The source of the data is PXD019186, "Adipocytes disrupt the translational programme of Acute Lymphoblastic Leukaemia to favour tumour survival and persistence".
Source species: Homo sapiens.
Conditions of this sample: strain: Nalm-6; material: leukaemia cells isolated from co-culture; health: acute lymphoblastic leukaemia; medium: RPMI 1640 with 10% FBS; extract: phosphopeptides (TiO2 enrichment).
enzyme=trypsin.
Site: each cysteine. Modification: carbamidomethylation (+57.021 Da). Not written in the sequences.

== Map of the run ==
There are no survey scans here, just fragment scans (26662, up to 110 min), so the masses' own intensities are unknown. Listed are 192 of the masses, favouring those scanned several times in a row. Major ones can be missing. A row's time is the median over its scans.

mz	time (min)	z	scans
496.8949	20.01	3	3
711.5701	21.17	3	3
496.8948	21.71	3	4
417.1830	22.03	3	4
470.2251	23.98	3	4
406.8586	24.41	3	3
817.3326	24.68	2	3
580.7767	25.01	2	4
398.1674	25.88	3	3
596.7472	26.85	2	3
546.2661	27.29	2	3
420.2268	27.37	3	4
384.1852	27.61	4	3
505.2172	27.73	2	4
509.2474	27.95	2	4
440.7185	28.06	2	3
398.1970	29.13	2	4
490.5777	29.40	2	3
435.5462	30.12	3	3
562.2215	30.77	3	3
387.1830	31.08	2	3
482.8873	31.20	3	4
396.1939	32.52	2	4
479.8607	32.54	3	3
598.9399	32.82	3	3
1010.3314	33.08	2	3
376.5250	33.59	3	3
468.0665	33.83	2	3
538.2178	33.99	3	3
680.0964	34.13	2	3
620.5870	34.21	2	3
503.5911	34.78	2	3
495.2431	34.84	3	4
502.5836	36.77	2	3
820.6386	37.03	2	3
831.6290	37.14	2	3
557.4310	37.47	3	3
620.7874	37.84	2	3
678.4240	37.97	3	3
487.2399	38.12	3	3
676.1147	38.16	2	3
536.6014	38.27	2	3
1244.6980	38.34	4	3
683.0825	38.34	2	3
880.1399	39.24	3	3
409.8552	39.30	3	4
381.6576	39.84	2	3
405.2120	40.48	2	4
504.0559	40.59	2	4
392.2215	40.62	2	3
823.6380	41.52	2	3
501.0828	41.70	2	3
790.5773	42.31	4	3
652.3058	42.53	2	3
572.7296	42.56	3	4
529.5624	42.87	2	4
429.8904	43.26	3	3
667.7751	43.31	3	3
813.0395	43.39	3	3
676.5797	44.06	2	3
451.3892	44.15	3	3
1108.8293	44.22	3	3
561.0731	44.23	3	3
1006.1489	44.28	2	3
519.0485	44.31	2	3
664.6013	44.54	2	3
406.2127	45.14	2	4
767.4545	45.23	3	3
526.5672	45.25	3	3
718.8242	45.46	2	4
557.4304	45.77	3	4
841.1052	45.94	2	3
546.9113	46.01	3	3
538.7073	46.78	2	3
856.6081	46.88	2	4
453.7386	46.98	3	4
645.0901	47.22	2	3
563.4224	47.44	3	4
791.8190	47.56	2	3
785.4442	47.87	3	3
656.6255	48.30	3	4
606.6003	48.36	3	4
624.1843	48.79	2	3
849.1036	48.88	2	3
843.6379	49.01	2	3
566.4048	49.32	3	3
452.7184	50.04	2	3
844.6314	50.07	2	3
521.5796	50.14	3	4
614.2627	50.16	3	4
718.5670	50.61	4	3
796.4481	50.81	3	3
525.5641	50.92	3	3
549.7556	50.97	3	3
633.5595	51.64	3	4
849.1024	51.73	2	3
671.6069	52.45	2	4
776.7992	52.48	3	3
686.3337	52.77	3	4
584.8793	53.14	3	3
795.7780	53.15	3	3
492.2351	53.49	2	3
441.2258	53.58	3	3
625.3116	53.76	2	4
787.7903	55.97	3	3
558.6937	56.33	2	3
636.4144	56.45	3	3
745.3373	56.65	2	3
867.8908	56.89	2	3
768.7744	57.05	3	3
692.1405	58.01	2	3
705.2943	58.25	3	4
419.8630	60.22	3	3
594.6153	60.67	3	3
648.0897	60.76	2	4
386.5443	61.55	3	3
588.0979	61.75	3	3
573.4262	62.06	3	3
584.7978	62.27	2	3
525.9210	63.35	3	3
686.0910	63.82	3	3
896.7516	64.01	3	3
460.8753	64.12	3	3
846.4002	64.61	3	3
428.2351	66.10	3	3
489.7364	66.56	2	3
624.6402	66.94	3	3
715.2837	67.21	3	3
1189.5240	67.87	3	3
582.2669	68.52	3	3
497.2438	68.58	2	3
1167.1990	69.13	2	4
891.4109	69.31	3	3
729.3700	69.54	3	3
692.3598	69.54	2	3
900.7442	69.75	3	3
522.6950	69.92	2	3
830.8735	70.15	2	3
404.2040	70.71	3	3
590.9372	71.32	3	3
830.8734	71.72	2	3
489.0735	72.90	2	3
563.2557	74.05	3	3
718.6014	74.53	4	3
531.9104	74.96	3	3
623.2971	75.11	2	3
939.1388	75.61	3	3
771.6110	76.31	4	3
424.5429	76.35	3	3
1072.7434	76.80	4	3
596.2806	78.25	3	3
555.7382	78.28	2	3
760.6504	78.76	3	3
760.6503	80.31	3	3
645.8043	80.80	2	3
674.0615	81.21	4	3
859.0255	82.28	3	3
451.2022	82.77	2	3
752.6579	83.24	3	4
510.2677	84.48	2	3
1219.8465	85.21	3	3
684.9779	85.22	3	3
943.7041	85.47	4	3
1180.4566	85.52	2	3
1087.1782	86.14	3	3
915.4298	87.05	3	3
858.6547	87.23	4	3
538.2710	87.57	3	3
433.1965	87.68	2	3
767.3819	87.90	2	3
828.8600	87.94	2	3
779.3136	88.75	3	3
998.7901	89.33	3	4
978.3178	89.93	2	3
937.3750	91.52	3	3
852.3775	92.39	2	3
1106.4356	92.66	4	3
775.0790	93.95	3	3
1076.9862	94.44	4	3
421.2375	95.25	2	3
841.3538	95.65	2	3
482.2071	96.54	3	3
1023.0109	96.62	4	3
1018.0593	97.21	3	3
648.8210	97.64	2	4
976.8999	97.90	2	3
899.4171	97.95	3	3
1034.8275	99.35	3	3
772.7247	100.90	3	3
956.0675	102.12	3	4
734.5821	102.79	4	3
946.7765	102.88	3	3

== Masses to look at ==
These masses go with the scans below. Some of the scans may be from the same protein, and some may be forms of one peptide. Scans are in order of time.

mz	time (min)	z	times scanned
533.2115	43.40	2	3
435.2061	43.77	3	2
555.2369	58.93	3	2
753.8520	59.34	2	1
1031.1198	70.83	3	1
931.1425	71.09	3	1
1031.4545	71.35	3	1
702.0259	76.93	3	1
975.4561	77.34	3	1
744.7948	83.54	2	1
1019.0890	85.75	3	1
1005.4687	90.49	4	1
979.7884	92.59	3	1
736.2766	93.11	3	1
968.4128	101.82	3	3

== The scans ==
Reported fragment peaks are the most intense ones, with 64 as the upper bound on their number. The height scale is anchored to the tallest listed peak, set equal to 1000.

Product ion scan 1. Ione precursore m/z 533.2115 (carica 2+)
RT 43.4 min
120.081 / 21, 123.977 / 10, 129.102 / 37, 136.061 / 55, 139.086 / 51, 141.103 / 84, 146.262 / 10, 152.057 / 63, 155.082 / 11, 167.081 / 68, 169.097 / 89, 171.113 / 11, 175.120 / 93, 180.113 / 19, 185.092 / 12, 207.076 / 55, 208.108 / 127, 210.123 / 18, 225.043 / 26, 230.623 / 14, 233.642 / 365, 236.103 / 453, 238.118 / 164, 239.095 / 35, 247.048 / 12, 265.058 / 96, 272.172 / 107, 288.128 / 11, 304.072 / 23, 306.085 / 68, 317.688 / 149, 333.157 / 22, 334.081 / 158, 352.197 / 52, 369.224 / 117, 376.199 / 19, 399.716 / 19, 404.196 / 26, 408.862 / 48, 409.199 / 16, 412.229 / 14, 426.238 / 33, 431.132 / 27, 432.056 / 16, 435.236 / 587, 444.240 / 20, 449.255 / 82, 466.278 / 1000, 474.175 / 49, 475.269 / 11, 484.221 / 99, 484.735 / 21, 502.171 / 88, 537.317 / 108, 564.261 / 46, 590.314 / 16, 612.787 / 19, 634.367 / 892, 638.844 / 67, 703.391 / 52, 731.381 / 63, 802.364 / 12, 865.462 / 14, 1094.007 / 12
ID: S(ph)PS(ph)PAPPPR (99%)
Fragment matches: 141.103 -> int PA-CO | 167.081 -> b2-H3PO4 | 169.097 -> int PA | 175.120 -> y1 | 233.642 -> y4 2+ | 247.048 -> b2-H2O | 265.058 -> b2 | 272.172 -> y2 | 317.688 -> y6 2+ | 334.081 -> b3-H3PO4 | 352.197 -> y3-NH3 | 369.224 -> y3 | 431.132 -> b4-H3PO4 | 432.056 -> b3 | 449.255 -> y4-NH3 | 466.278 -> y4 | 484.221 -> prec-H3PO4 2+ | 502.171 -> b5-H3PO4 | 537.317 -> y5 | 634.367 -> y6 | 703.391 -> y7-H3PO4

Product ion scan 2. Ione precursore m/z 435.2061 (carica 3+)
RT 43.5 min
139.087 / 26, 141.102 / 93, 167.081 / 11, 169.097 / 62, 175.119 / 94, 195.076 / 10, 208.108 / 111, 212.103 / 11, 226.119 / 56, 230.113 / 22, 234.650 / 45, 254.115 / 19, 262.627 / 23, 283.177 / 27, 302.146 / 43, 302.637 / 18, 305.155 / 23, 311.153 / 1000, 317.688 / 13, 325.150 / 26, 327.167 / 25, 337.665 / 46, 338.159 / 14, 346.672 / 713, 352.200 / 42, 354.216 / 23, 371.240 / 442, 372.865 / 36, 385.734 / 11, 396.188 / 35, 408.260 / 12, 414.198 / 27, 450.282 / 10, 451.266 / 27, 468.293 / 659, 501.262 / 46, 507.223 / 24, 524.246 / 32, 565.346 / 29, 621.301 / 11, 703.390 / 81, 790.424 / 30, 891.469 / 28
ID: APQTSSS(ph)PPPVR (85%); alternatively APQTSS(ph)SPPPVR (5%)
Fragment matches, assuming the first: 141.102 -> a2 | 169.097 -> b2 | 175.119 -> y1 | 234.650 -> y4 2+ | 283.177 -> y5 2+ | 317.688 -> y6-H3PO4 2+ | 327.167 -> int PQT | 354.216 -> y3-NH3 | 371.240 -> y3 | 414.198 -> int PQTS | 450.282 -> y4-H2O | 451.266 -> y4-NH3 | 468.293 -> y4 | 565.346 -> y5

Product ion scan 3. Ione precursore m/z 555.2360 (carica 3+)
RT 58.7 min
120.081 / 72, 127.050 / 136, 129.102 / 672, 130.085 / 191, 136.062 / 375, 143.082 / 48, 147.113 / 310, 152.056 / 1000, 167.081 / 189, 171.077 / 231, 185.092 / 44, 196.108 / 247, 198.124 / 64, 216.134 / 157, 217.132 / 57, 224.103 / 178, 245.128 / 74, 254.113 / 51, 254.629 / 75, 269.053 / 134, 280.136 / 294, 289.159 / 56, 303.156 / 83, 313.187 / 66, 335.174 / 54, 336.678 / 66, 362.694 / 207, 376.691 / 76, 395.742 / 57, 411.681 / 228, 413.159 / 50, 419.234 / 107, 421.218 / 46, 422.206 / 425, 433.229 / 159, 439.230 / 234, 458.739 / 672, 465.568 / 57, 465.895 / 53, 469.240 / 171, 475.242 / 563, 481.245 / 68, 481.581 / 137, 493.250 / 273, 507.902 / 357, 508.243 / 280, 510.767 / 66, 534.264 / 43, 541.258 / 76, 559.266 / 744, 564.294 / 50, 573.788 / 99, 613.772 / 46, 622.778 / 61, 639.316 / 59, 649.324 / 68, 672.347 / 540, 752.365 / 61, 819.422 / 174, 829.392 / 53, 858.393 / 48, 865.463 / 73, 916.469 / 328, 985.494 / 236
ID: TS(ph)PSKS(ph)PFLHSGMK (90%); alternatively T(ph)SPSKS(ph)PFLHSGMK (10%)
Fragment matches, assuming the first: 120.081 -> imm F | 129.102 -> y1-H2O | 130.085 -> y1-NH3 | 147.113 -> y1 | 167.081 -> int PS-H2O | 171.077 -> b2-H3PO4 | 185.092 -> int PS | 198.124 -> int SK-H2O | 216.134 -> int SK | 217.132 -> int PF-CO | 245.128 -> int PF | 269.053 -> b2 | 280.136 -> y5 2+ | 313.187 -> int PSK | 335.174 -> y3 | 336.678 -> y6 2+ | 413.159 -> int HSGM | 422.206 -> y4 | 458.739 -> y8 2+ | 493.250 -> y9-H3PO4 2+ | 541.258 -> y5-H2O | 559.266 -> y5 | 672.347 -> y6 | 819.422 -> y7 | 916.469 -> y8 | 985.494 -> y9-H3PO4

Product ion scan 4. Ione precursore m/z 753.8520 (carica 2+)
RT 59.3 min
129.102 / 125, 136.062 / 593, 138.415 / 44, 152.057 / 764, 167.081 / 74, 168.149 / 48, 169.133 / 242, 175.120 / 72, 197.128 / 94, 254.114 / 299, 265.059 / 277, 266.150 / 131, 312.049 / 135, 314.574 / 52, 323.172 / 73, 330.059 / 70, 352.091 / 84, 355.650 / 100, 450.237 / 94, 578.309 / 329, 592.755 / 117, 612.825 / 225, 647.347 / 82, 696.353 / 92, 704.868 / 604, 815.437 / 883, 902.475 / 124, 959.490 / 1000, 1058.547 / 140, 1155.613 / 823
ID: S(ph)PSPVGSPASVAQSR (85%); alternatively SPS(ph)PVGSPASVAQSR (10%)
Fragment matches, assuming the first: 167.081 -> b2-H3PO4 | 169.133 -> int PV-CO | 175.120 -> y1 | 197.128 -> int PV | 254.114 -> b3-H3PO4 | 265.059 -> b2 | 352.091 -> b3 | 450.237 -> b5-H3PO4 | 578.309 -> y12 2+ | 612.825 -> y13-H2O 2+ | 647.347 -> y6 | 704.868 -> prec-H3PO4 2+ | 815.437 -> y8 | 902.475 -> y9 | 959.490 -> y10 | 1155.613 -> y12

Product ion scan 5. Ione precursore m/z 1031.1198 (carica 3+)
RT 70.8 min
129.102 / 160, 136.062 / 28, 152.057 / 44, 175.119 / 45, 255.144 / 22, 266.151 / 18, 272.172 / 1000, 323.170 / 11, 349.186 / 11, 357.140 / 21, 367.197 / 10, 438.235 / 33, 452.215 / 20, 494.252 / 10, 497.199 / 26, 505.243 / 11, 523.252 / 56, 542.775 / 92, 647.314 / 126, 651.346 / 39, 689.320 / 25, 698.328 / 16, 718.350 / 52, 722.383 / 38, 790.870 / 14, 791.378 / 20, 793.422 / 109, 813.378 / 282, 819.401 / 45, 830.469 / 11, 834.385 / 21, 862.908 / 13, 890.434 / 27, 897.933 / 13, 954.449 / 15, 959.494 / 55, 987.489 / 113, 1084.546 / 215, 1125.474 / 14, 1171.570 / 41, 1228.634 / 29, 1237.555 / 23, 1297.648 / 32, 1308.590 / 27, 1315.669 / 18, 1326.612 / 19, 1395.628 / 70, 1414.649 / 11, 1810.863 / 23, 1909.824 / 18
ID: AAKPGPAEAPS(ph)PTASPS(ph)GDASPPATAPYDPR (50%); alternatively AAKPGPAEAPS(ph)PTAS(ph)PSGDASPPATAPYDPR (45%)
Fragment matches, assuming the first: 175.119 -> y1 | 255.144 -> y2-NH3 | 266.151 -> int PPA | 272.172 -> y2 | 323.170 -> int PGPA | 367.197 -> int PPAT | 438.235 -> int PPATA | 452.215 -> int PGPAE | 494.252 -> y9 2+ | 523.252 -> int PGPAEA | 542.775 -> y10 2+ | 647.314 -> y5 | 718.350 -> y6 | 722.383 -> b8 | 790.870 -> y16-H3PO4 2+ | 791.378 -> y16-H3PO4 2+ 13C | 793.422 -> b9 | 819.401 -> y7 | 834.385 -> y17-H3PO4 2+ | 890.434 -> y8 | 959.494 -> b11-H3PO4 | 987.489 -> y9 | 1084.546 -> y10 | 1171.570 -> y11 | 1228.634 -> b14-H3PO4 | 1237.555 -> b13-H2O | 1308.590 -> b14-H2O | 1315.669 -> b15-H3PO4 | 1326.612 -> b14 | 1395.628 -> b15-H2O | 1414.649 -> y14 | 1909.824 -> b21-H3PO4

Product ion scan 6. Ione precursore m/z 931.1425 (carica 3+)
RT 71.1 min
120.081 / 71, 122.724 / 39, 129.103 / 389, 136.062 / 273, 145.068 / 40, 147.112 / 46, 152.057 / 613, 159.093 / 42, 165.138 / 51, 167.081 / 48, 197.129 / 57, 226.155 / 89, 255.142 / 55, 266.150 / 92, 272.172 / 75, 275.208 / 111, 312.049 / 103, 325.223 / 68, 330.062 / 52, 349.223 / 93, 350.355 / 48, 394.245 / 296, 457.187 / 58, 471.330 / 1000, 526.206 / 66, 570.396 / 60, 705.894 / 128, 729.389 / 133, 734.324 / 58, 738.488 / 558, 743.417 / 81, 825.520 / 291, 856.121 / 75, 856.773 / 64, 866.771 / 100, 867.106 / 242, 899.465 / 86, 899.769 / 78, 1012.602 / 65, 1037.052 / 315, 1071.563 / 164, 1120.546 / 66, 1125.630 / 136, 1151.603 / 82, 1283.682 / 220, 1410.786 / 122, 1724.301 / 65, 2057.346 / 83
ID: KPPAPPS(ph)PVQSQSPSTNWSPAVPVKK (45%); alternatively KPPAPPSPVQSQS(ph)PSTNWSPAVPVKK (35%); alternatively KPPAPPSPVQS(ph)QSPSTNWSPAVPVKK (10%)
Fragment matches, assuming the first: 129.103 -> y1-H2O | 147.112 -> y1 | 159.093 -> imm W | 197.129 -> int PV | 226.155 -> b2 | 266.150 -> int PPA | 275.208 -> y2 | 325.223 -> int PVK | 394.245 -> b4 | 471.330 -> y4 | 570.396 -> y5 | 705.894 -> y13 2+ | 738.488 -> y7 | 825.520 -> y8 | 1125.630 -> y10 | 1283.682 -> b13-H3PO4 | 1410.786 -> y13

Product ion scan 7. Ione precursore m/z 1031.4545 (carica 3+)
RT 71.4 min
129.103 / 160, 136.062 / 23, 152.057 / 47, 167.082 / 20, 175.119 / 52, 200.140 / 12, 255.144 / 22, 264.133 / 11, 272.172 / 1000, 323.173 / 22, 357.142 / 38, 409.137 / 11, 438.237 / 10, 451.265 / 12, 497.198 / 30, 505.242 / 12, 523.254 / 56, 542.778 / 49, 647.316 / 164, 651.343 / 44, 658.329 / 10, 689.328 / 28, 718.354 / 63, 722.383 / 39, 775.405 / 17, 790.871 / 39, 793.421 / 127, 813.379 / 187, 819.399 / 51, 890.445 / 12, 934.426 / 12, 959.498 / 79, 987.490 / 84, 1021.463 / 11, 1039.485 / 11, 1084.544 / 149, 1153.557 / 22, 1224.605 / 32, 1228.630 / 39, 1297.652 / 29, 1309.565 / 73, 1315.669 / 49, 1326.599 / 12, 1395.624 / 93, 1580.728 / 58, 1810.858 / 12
ID: AAKPGPAEAPS(ph)PTASPSGDAS(ph)PPATAPYDPR at M+1 (90%)
Fragment matches: 175.119 -> y1 | 200.140 -> int AK | 255.144 -> y2-NH3 | 272.172 -> y2 | 323.173 -> int PGPA | 357.142 -> int PSGD | 438.237 -> int PPATA | 523.254 -> int PGPAEA | 542.778 -> y10 2+ | 647.316 -> y5 | 718.354 -> y6 | 722.383 -> b8 | 775.405 -> b9-H2O | 790.871 -> y16-H3PO4 2+ | 793.421 -> b9 | 819.399 -> y7 | 890.445 -> y8 | 959.498 -> b11-H3PO4 | 987.490 -> y9 | 1084.544 -> y10 | 1153.557 -> y11-H3PO4 | 1224.605 -> y12-H3PO4 | 1228.630 -> b14-H3PO4 | 1315.669 -> b15-H3PO4 | 1326.599 -> b14 | 1395.624 -> b15-H2O

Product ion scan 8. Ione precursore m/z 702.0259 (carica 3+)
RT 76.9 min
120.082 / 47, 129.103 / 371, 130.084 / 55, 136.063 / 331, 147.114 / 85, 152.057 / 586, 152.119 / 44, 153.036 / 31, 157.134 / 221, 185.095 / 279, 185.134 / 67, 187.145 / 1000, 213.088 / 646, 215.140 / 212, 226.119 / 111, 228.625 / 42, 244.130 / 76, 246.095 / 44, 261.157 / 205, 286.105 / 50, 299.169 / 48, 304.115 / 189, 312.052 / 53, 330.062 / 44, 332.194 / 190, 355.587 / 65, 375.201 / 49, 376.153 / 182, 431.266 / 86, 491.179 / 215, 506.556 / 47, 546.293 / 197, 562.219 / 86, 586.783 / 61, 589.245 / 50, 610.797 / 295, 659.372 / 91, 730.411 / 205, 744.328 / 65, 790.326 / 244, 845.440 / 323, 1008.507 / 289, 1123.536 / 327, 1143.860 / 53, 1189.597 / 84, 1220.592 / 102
ID: KAY(ph)VRLAPDYDALDVANK at M+2 (90%)
Fragment matches: 129.103 -> y1-H2O | 130.084 -> y1-NH3 | 147.114 -> y1 | 213.088 -> b3-H2O 2+ | 244.130 -> y2-NH3 | 261.157 -> y2 | 332.194 -> y3 | 376.153 -> int PDY | 431.266 -> y4 | 491.179 -> int PDYD | 546.293 -> y5 | 562.219 -> int PDYDA | 610.797 -> y11 2+ | 659.372 -> y6 | 730.411 -> y7 | 845.440 -> y8 | 1008.507 -> y9 | 1123.536 -> y10 | 1220.592 -> y11

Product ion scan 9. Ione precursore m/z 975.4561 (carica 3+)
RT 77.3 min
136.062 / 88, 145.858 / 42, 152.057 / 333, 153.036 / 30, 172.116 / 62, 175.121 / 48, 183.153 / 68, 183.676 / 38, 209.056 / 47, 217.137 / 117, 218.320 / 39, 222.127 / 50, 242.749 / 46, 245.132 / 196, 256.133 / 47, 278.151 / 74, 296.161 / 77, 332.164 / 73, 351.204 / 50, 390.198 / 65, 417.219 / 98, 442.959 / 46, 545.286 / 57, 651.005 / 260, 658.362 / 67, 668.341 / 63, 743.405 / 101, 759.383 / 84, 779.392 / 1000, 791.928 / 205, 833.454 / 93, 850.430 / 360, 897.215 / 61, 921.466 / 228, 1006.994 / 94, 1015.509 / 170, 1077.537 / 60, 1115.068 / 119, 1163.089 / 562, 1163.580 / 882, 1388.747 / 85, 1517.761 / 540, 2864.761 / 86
ID: MLSST(ph)PPTPIACAPSAVNQAAPHQQNR (60%); alternatively MLSS(ph)TPPTPIACAPSAVNQAAPHQQNR (25%)
Fragment matches, assuming the first: 175.121 -> y1 | 217.137 -> a2 | 245.132 -> b2 | 278.151 -> int PPT-H2O | 296.161 -> int PPT | 332.164 -> b3 | 390.198 -> y6 2+ | 417.219 -> y3 | 545.286 -> y4 | 759.383 -> y14 2+ | 779.392 -> y6 | 850.430 -> y7 | 921.466 -> y8 | 1006.994 -> y19-NH3 2+ | 1015.509 -> y19 2+ | 1163.089 -> y22 2+ | 1163.580 -> y10 | 1517.761 -> y14

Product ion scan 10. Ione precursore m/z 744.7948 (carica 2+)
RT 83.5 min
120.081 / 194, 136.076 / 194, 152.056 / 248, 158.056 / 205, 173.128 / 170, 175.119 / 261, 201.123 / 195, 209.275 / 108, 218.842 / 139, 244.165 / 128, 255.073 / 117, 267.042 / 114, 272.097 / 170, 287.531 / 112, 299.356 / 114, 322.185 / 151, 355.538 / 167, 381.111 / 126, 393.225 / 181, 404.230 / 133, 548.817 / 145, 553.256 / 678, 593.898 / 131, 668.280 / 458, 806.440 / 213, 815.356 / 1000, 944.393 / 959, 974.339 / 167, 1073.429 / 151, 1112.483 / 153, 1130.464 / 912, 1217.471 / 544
ID: no peptide assigned

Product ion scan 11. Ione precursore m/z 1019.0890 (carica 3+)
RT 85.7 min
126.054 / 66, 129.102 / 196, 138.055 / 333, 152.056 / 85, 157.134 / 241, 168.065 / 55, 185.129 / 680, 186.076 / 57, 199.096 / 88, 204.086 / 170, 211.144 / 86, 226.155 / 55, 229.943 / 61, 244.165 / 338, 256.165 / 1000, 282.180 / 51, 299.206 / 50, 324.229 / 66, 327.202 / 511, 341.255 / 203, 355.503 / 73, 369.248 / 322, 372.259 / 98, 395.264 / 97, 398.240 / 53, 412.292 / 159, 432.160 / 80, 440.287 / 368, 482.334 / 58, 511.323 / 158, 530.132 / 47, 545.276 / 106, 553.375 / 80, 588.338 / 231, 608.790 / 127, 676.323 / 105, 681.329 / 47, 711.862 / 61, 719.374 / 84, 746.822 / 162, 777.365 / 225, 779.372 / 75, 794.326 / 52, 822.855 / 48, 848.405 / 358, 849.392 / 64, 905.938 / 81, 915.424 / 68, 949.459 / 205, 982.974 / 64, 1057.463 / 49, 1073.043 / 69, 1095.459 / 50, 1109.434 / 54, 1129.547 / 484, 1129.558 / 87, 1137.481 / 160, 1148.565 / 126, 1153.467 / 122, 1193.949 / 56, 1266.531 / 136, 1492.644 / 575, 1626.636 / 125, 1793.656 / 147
ID: LAALALAS(ph)SENSSST(ph)PEECEEMSEKPK (10%); alternatively LAALALAS(ph)S(ph)ENSSSTPEECEEMSEKPK (10%); alternatively LAALALAS(ph)SENSS(ph)STPEECEEMSEKPK (10%); alternatively LAALALAS(ph)SENS(ph)SSTPEECEEMSEKPK (10%)
Fragment matches, assuming the first: 129.102 -> y1-H2O | 157.134 -> a2 | 185.129 -> b2 | 226.155 -> y2-H2O | 244.165 -> y2 | 256.165 -> b3 | 327.202 -> int AALA | 341.255 -> a4 | 369.248 -> b4 | 372.259 -> y3 | 412.292 -> a5 | 440.287 -> b5 | 553.375 -> b6 | 588.338 -> y5 | 719.374 -> y6 | 746.822 -> y12 2+ | 848.405 -> y7 | 1137.481 -> y9 | 1266.531 -> y10 | 1492.644 -> y12

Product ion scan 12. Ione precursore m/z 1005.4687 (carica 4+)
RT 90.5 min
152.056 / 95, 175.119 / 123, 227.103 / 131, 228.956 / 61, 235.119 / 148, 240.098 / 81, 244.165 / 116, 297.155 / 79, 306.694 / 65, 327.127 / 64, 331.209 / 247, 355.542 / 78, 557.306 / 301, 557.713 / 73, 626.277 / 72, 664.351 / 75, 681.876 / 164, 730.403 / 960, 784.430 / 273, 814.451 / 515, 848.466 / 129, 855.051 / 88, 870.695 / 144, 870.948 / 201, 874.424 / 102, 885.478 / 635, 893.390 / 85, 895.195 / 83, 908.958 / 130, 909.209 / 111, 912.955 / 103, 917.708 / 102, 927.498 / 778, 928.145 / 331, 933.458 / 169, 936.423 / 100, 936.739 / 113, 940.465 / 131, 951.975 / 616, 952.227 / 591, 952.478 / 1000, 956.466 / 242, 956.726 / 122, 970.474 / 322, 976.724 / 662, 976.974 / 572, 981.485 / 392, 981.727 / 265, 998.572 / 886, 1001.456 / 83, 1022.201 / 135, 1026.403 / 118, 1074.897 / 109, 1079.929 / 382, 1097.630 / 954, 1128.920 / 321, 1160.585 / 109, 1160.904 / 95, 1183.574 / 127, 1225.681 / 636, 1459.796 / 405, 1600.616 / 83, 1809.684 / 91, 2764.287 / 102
ID: SSTS(ph)PCGTSKS(ph)PNREWEVLQPAPHQVITNLPEGVR (20%); alternatively S(ph)STS(ph)PCGTSKSPNREWEVLQPAPHQVITNLPEGVR (15%); alternatively S(ph)STSPCGTSKS(ph)PNREWEVLQPAPHQVITNLPEGVR (10%); alternatively SS(ph)TS(ph)PCGTSKSPNREWEVLQPAPHQVITNLPEGVR (5%)
Fragment matches, assuming the first: 175.119 -> y1 | 297.155 -> int QPA | 331.209 -> y3 | 557.306 -> y5 | 681.876 -> y12 2+ | 730.403 -> y13 2+ | 784.430 -> y7 | 814.451 -> y15 2+ | 885.478 -> y8 | 998.572 -> y9 | 1097.630 -> y10 | 1225.681 -> y11 | 1459.796 -> y13

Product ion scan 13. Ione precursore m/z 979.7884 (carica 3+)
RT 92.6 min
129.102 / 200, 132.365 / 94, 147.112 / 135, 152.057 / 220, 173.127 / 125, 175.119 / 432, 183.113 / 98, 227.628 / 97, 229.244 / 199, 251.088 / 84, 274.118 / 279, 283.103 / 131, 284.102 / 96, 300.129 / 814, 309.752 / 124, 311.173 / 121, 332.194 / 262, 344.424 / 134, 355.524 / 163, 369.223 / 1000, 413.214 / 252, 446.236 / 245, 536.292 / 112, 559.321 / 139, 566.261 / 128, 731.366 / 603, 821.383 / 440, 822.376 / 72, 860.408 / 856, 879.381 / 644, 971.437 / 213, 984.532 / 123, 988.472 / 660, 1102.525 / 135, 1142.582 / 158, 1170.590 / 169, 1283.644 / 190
ID: NGQLSTINGVAEQDELS(ph)LQEGDLNGQK (80%)
Fragment matches: 129.102 -> y1-H2O | 147.112 -> y1 | 283.103 -> b3-NH3 | 300.129 -> b3 | 332.194 -> y3 | 413.214 -> b4 | 446.236 -> y4 | 559.321 -> y5 | 731.366 -> y7 | 860.408 -> y8 | 971.437 -> y9-NH3 | 988.472 -> y9 | 1170.590 -> y11-H3PO4 | 1283.644 -> y12-H3PO4

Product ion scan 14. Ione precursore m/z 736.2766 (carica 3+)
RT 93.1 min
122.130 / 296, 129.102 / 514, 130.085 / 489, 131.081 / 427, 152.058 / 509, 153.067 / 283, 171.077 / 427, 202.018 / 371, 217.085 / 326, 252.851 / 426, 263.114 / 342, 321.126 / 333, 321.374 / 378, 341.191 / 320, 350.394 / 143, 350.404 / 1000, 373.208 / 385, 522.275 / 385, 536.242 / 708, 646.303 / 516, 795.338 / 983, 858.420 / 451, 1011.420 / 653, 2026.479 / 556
ID: not identified

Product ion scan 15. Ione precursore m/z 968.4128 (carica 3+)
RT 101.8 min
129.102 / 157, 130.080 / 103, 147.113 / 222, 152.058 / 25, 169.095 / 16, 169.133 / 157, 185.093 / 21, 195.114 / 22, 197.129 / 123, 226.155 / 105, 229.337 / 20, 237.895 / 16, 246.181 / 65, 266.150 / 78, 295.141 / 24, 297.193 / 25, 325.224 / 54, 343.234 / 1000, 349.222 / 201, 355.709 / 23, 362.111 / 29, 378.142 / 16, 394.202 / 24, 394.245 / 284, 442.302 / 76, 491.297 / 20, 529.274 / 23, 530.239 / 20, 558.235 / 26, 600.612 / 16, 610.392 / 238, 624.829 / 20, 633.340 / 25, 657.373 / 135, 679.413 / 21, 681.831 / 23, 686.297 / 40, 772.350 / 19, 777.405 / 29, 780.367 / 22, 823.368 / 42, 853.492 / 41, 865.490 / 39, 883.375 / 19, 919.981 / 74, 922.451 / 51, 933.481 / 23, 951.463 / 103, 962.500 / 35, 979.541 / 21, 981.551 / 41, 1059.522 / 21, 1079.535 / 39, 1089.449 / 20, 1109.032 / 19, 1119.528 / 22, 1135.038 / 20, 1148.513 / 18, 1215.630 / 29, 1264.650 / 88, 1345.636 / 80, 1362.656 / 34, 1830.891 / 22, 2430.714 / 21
ID: KPPAPPS(ph)PVQS(ph)QS(ph)PSTNWS(ph)PAVPVK (95%)
Fragment matches: 129.102 -> y1-H2O | 147.113 -> y1 | 169.095 -> int PA | 169.133 -> int PV-CO | 185.093 -> int PS | 195.114 -> int PP | 197.129 -> int PV | 226.155 -> b2 | 246.181 -> y2 | 266.150 -> int PPA | 325.224 -> y3-H2O | 343.234 -> y3 | 362.111 -> int PPS(ph) | 394.245 -> b4 | 442.302 -> y4 | 491.297 -> b5 | 558.235 -> int PPS(ph)PV | 610.392 -> y6 | 657.373 -> b7-H3PO4 | 679.413 -> y7-H3PO4 | 681.831 -> y12 2+ | 780.367 -> y14-H3PO4 2+ | 853.492 -> b9-H3PO4 | 865.490 -> y8-H3PO4 | 951.463 -> b9 | 979.541 -> y9-H3PO4 | 981.551 -> b10-H3PO4 | 1079.535 -> b10 | 1362.656 -> y12

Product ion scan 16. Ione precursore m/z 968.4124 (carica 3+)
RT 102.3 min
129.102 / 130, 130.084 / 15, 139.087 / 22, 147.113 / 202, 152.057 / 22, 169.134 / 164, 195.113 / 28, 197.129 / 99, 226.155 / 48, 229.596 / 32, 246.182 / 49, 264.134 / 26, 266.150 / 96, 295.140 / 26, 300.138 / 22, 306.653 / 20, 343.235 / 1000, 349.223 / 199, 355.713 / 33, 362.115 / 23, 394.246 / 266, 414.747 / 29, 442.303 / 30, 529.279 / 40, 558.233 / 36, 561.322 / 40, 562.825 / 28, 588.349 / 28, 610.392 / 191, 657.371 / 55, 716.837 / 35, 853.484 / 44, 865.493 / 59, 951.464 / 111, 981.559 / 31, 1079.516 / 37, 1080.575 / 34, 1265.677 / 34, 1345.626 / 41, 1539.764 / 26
ID: KPPAPPS(ph)PVQS(ph)QS(ph)PSTNWS(ph)PAVPVK (50%); alternatively KPPAPPS(ph)PVQSQS(ph)PS(ph)TNWS(ph)PAVPVK (35%); alternatively KPPAPPS(ph)PVQS(ph)QSPS(ph)TNWS(ph)PAVPVK (5%); alternatively KPPAPPS(ph)PVQSQS(ph)PST(ph)NWS(ph)PAVPVK (5%)
Fragment matches, assuming the first: 129.102 -> y1-H2O | 130.084 -> y1-NH3 | 147.113 -> y1 | 169.134 -> int PV-CO | 195.113 -> int PP | 197.129 -> int PV | 226.155 -> b2 | 246.182 -> y2 | 266.150 -> int PPA | 343.235 -> y3 | 394.246 -> b4 | 442.303 -> y4 | 558.233 -> int PPS(ph)PV | 588.349 -> b6 | 610.392 -> y6 | 657.371 -> b7-H3PO4 | 853.484 -> b9-H3PO4 | 865.493 -> y8-H3PO4 | 951.464 -> b9 | 981.559 -> b10-H3PO4 | 1080.575 -> y10-H3PO4 | 1345.626 -> y12-NH3

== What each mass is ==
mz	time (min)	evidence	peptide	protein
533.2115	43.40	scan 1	S(ph)PS(ph)PAPPPR	SRRM1
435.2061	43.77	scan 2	APQTSSS(ph)PPPVR (site uncertain)	SRRM1
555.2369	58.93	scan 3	TS(ph)PSKS(ph)PFLHSGMK (site uncertain)	ARID1A
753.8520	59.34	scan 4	S(ph)PSPVGSPASVAQSR (site uncertain)	ARID1A
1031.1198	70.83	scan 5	AAKPGPAEAPS(ph)PTASPS(ph)GDASPPATAPYDPR (site uncertain)	ZC3H4
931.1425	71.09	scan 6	KPPAPPS(ph)PVQSQSPSTNWSPAVPVKK (site uncertain)	SRRM1
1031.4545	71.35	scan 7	AAKPGPAEAPS(ph)PTASPSGDAS(ph)PPATAPYDPR at M+1	ZC3H4
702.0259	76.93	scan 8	KAY(ph)VRLAPDYDALDVANK at M+2	RPL23A
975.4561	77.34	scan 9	MLSST(ph)PPTPIACAPSAVNQAAPHQQNR (site uncertain)	NCOR1
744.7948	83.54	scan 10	unknown	-
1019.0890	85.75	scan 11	LAALALAS(ph)SENSSST(ph)PEECEEMSEKPK (only a guess)	NOP56, if the peptide is right
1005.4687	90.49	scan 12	SSTS(ph)PCGTSKS(ph)PNREWEVLQPAPHQVITNLPEGVR (only a guess)	NCOR1, if the peptide is right
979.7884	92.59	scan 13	NGQLSTINGVAEQDELS(ph)LQEGDLNGQK (uncertain)	AKAP12, if the peptide is right
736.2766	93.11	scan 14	unknown	-
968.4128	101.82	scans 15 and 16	KPPAPPS(ph)PVQS(ph)QS(ph)PSTNWS(ph)PAVPVK	SRRM1

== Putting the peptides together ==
- Scans 1, 2, 6, 15 and 16: 4 peptides of Serine/arginine repetitive matrix protein 1 (SRRM1, Q8IYB3). These scans cover residues 560-568, 690-701 and 763-788 of its 904 residues.
- Scans 3 and 4: 2 peptides of AT-rich interactive domain-containing protein 1A (ARID1A, O14497). These scans cover residues 696-710 and 1599-1612 of its 2285 residues.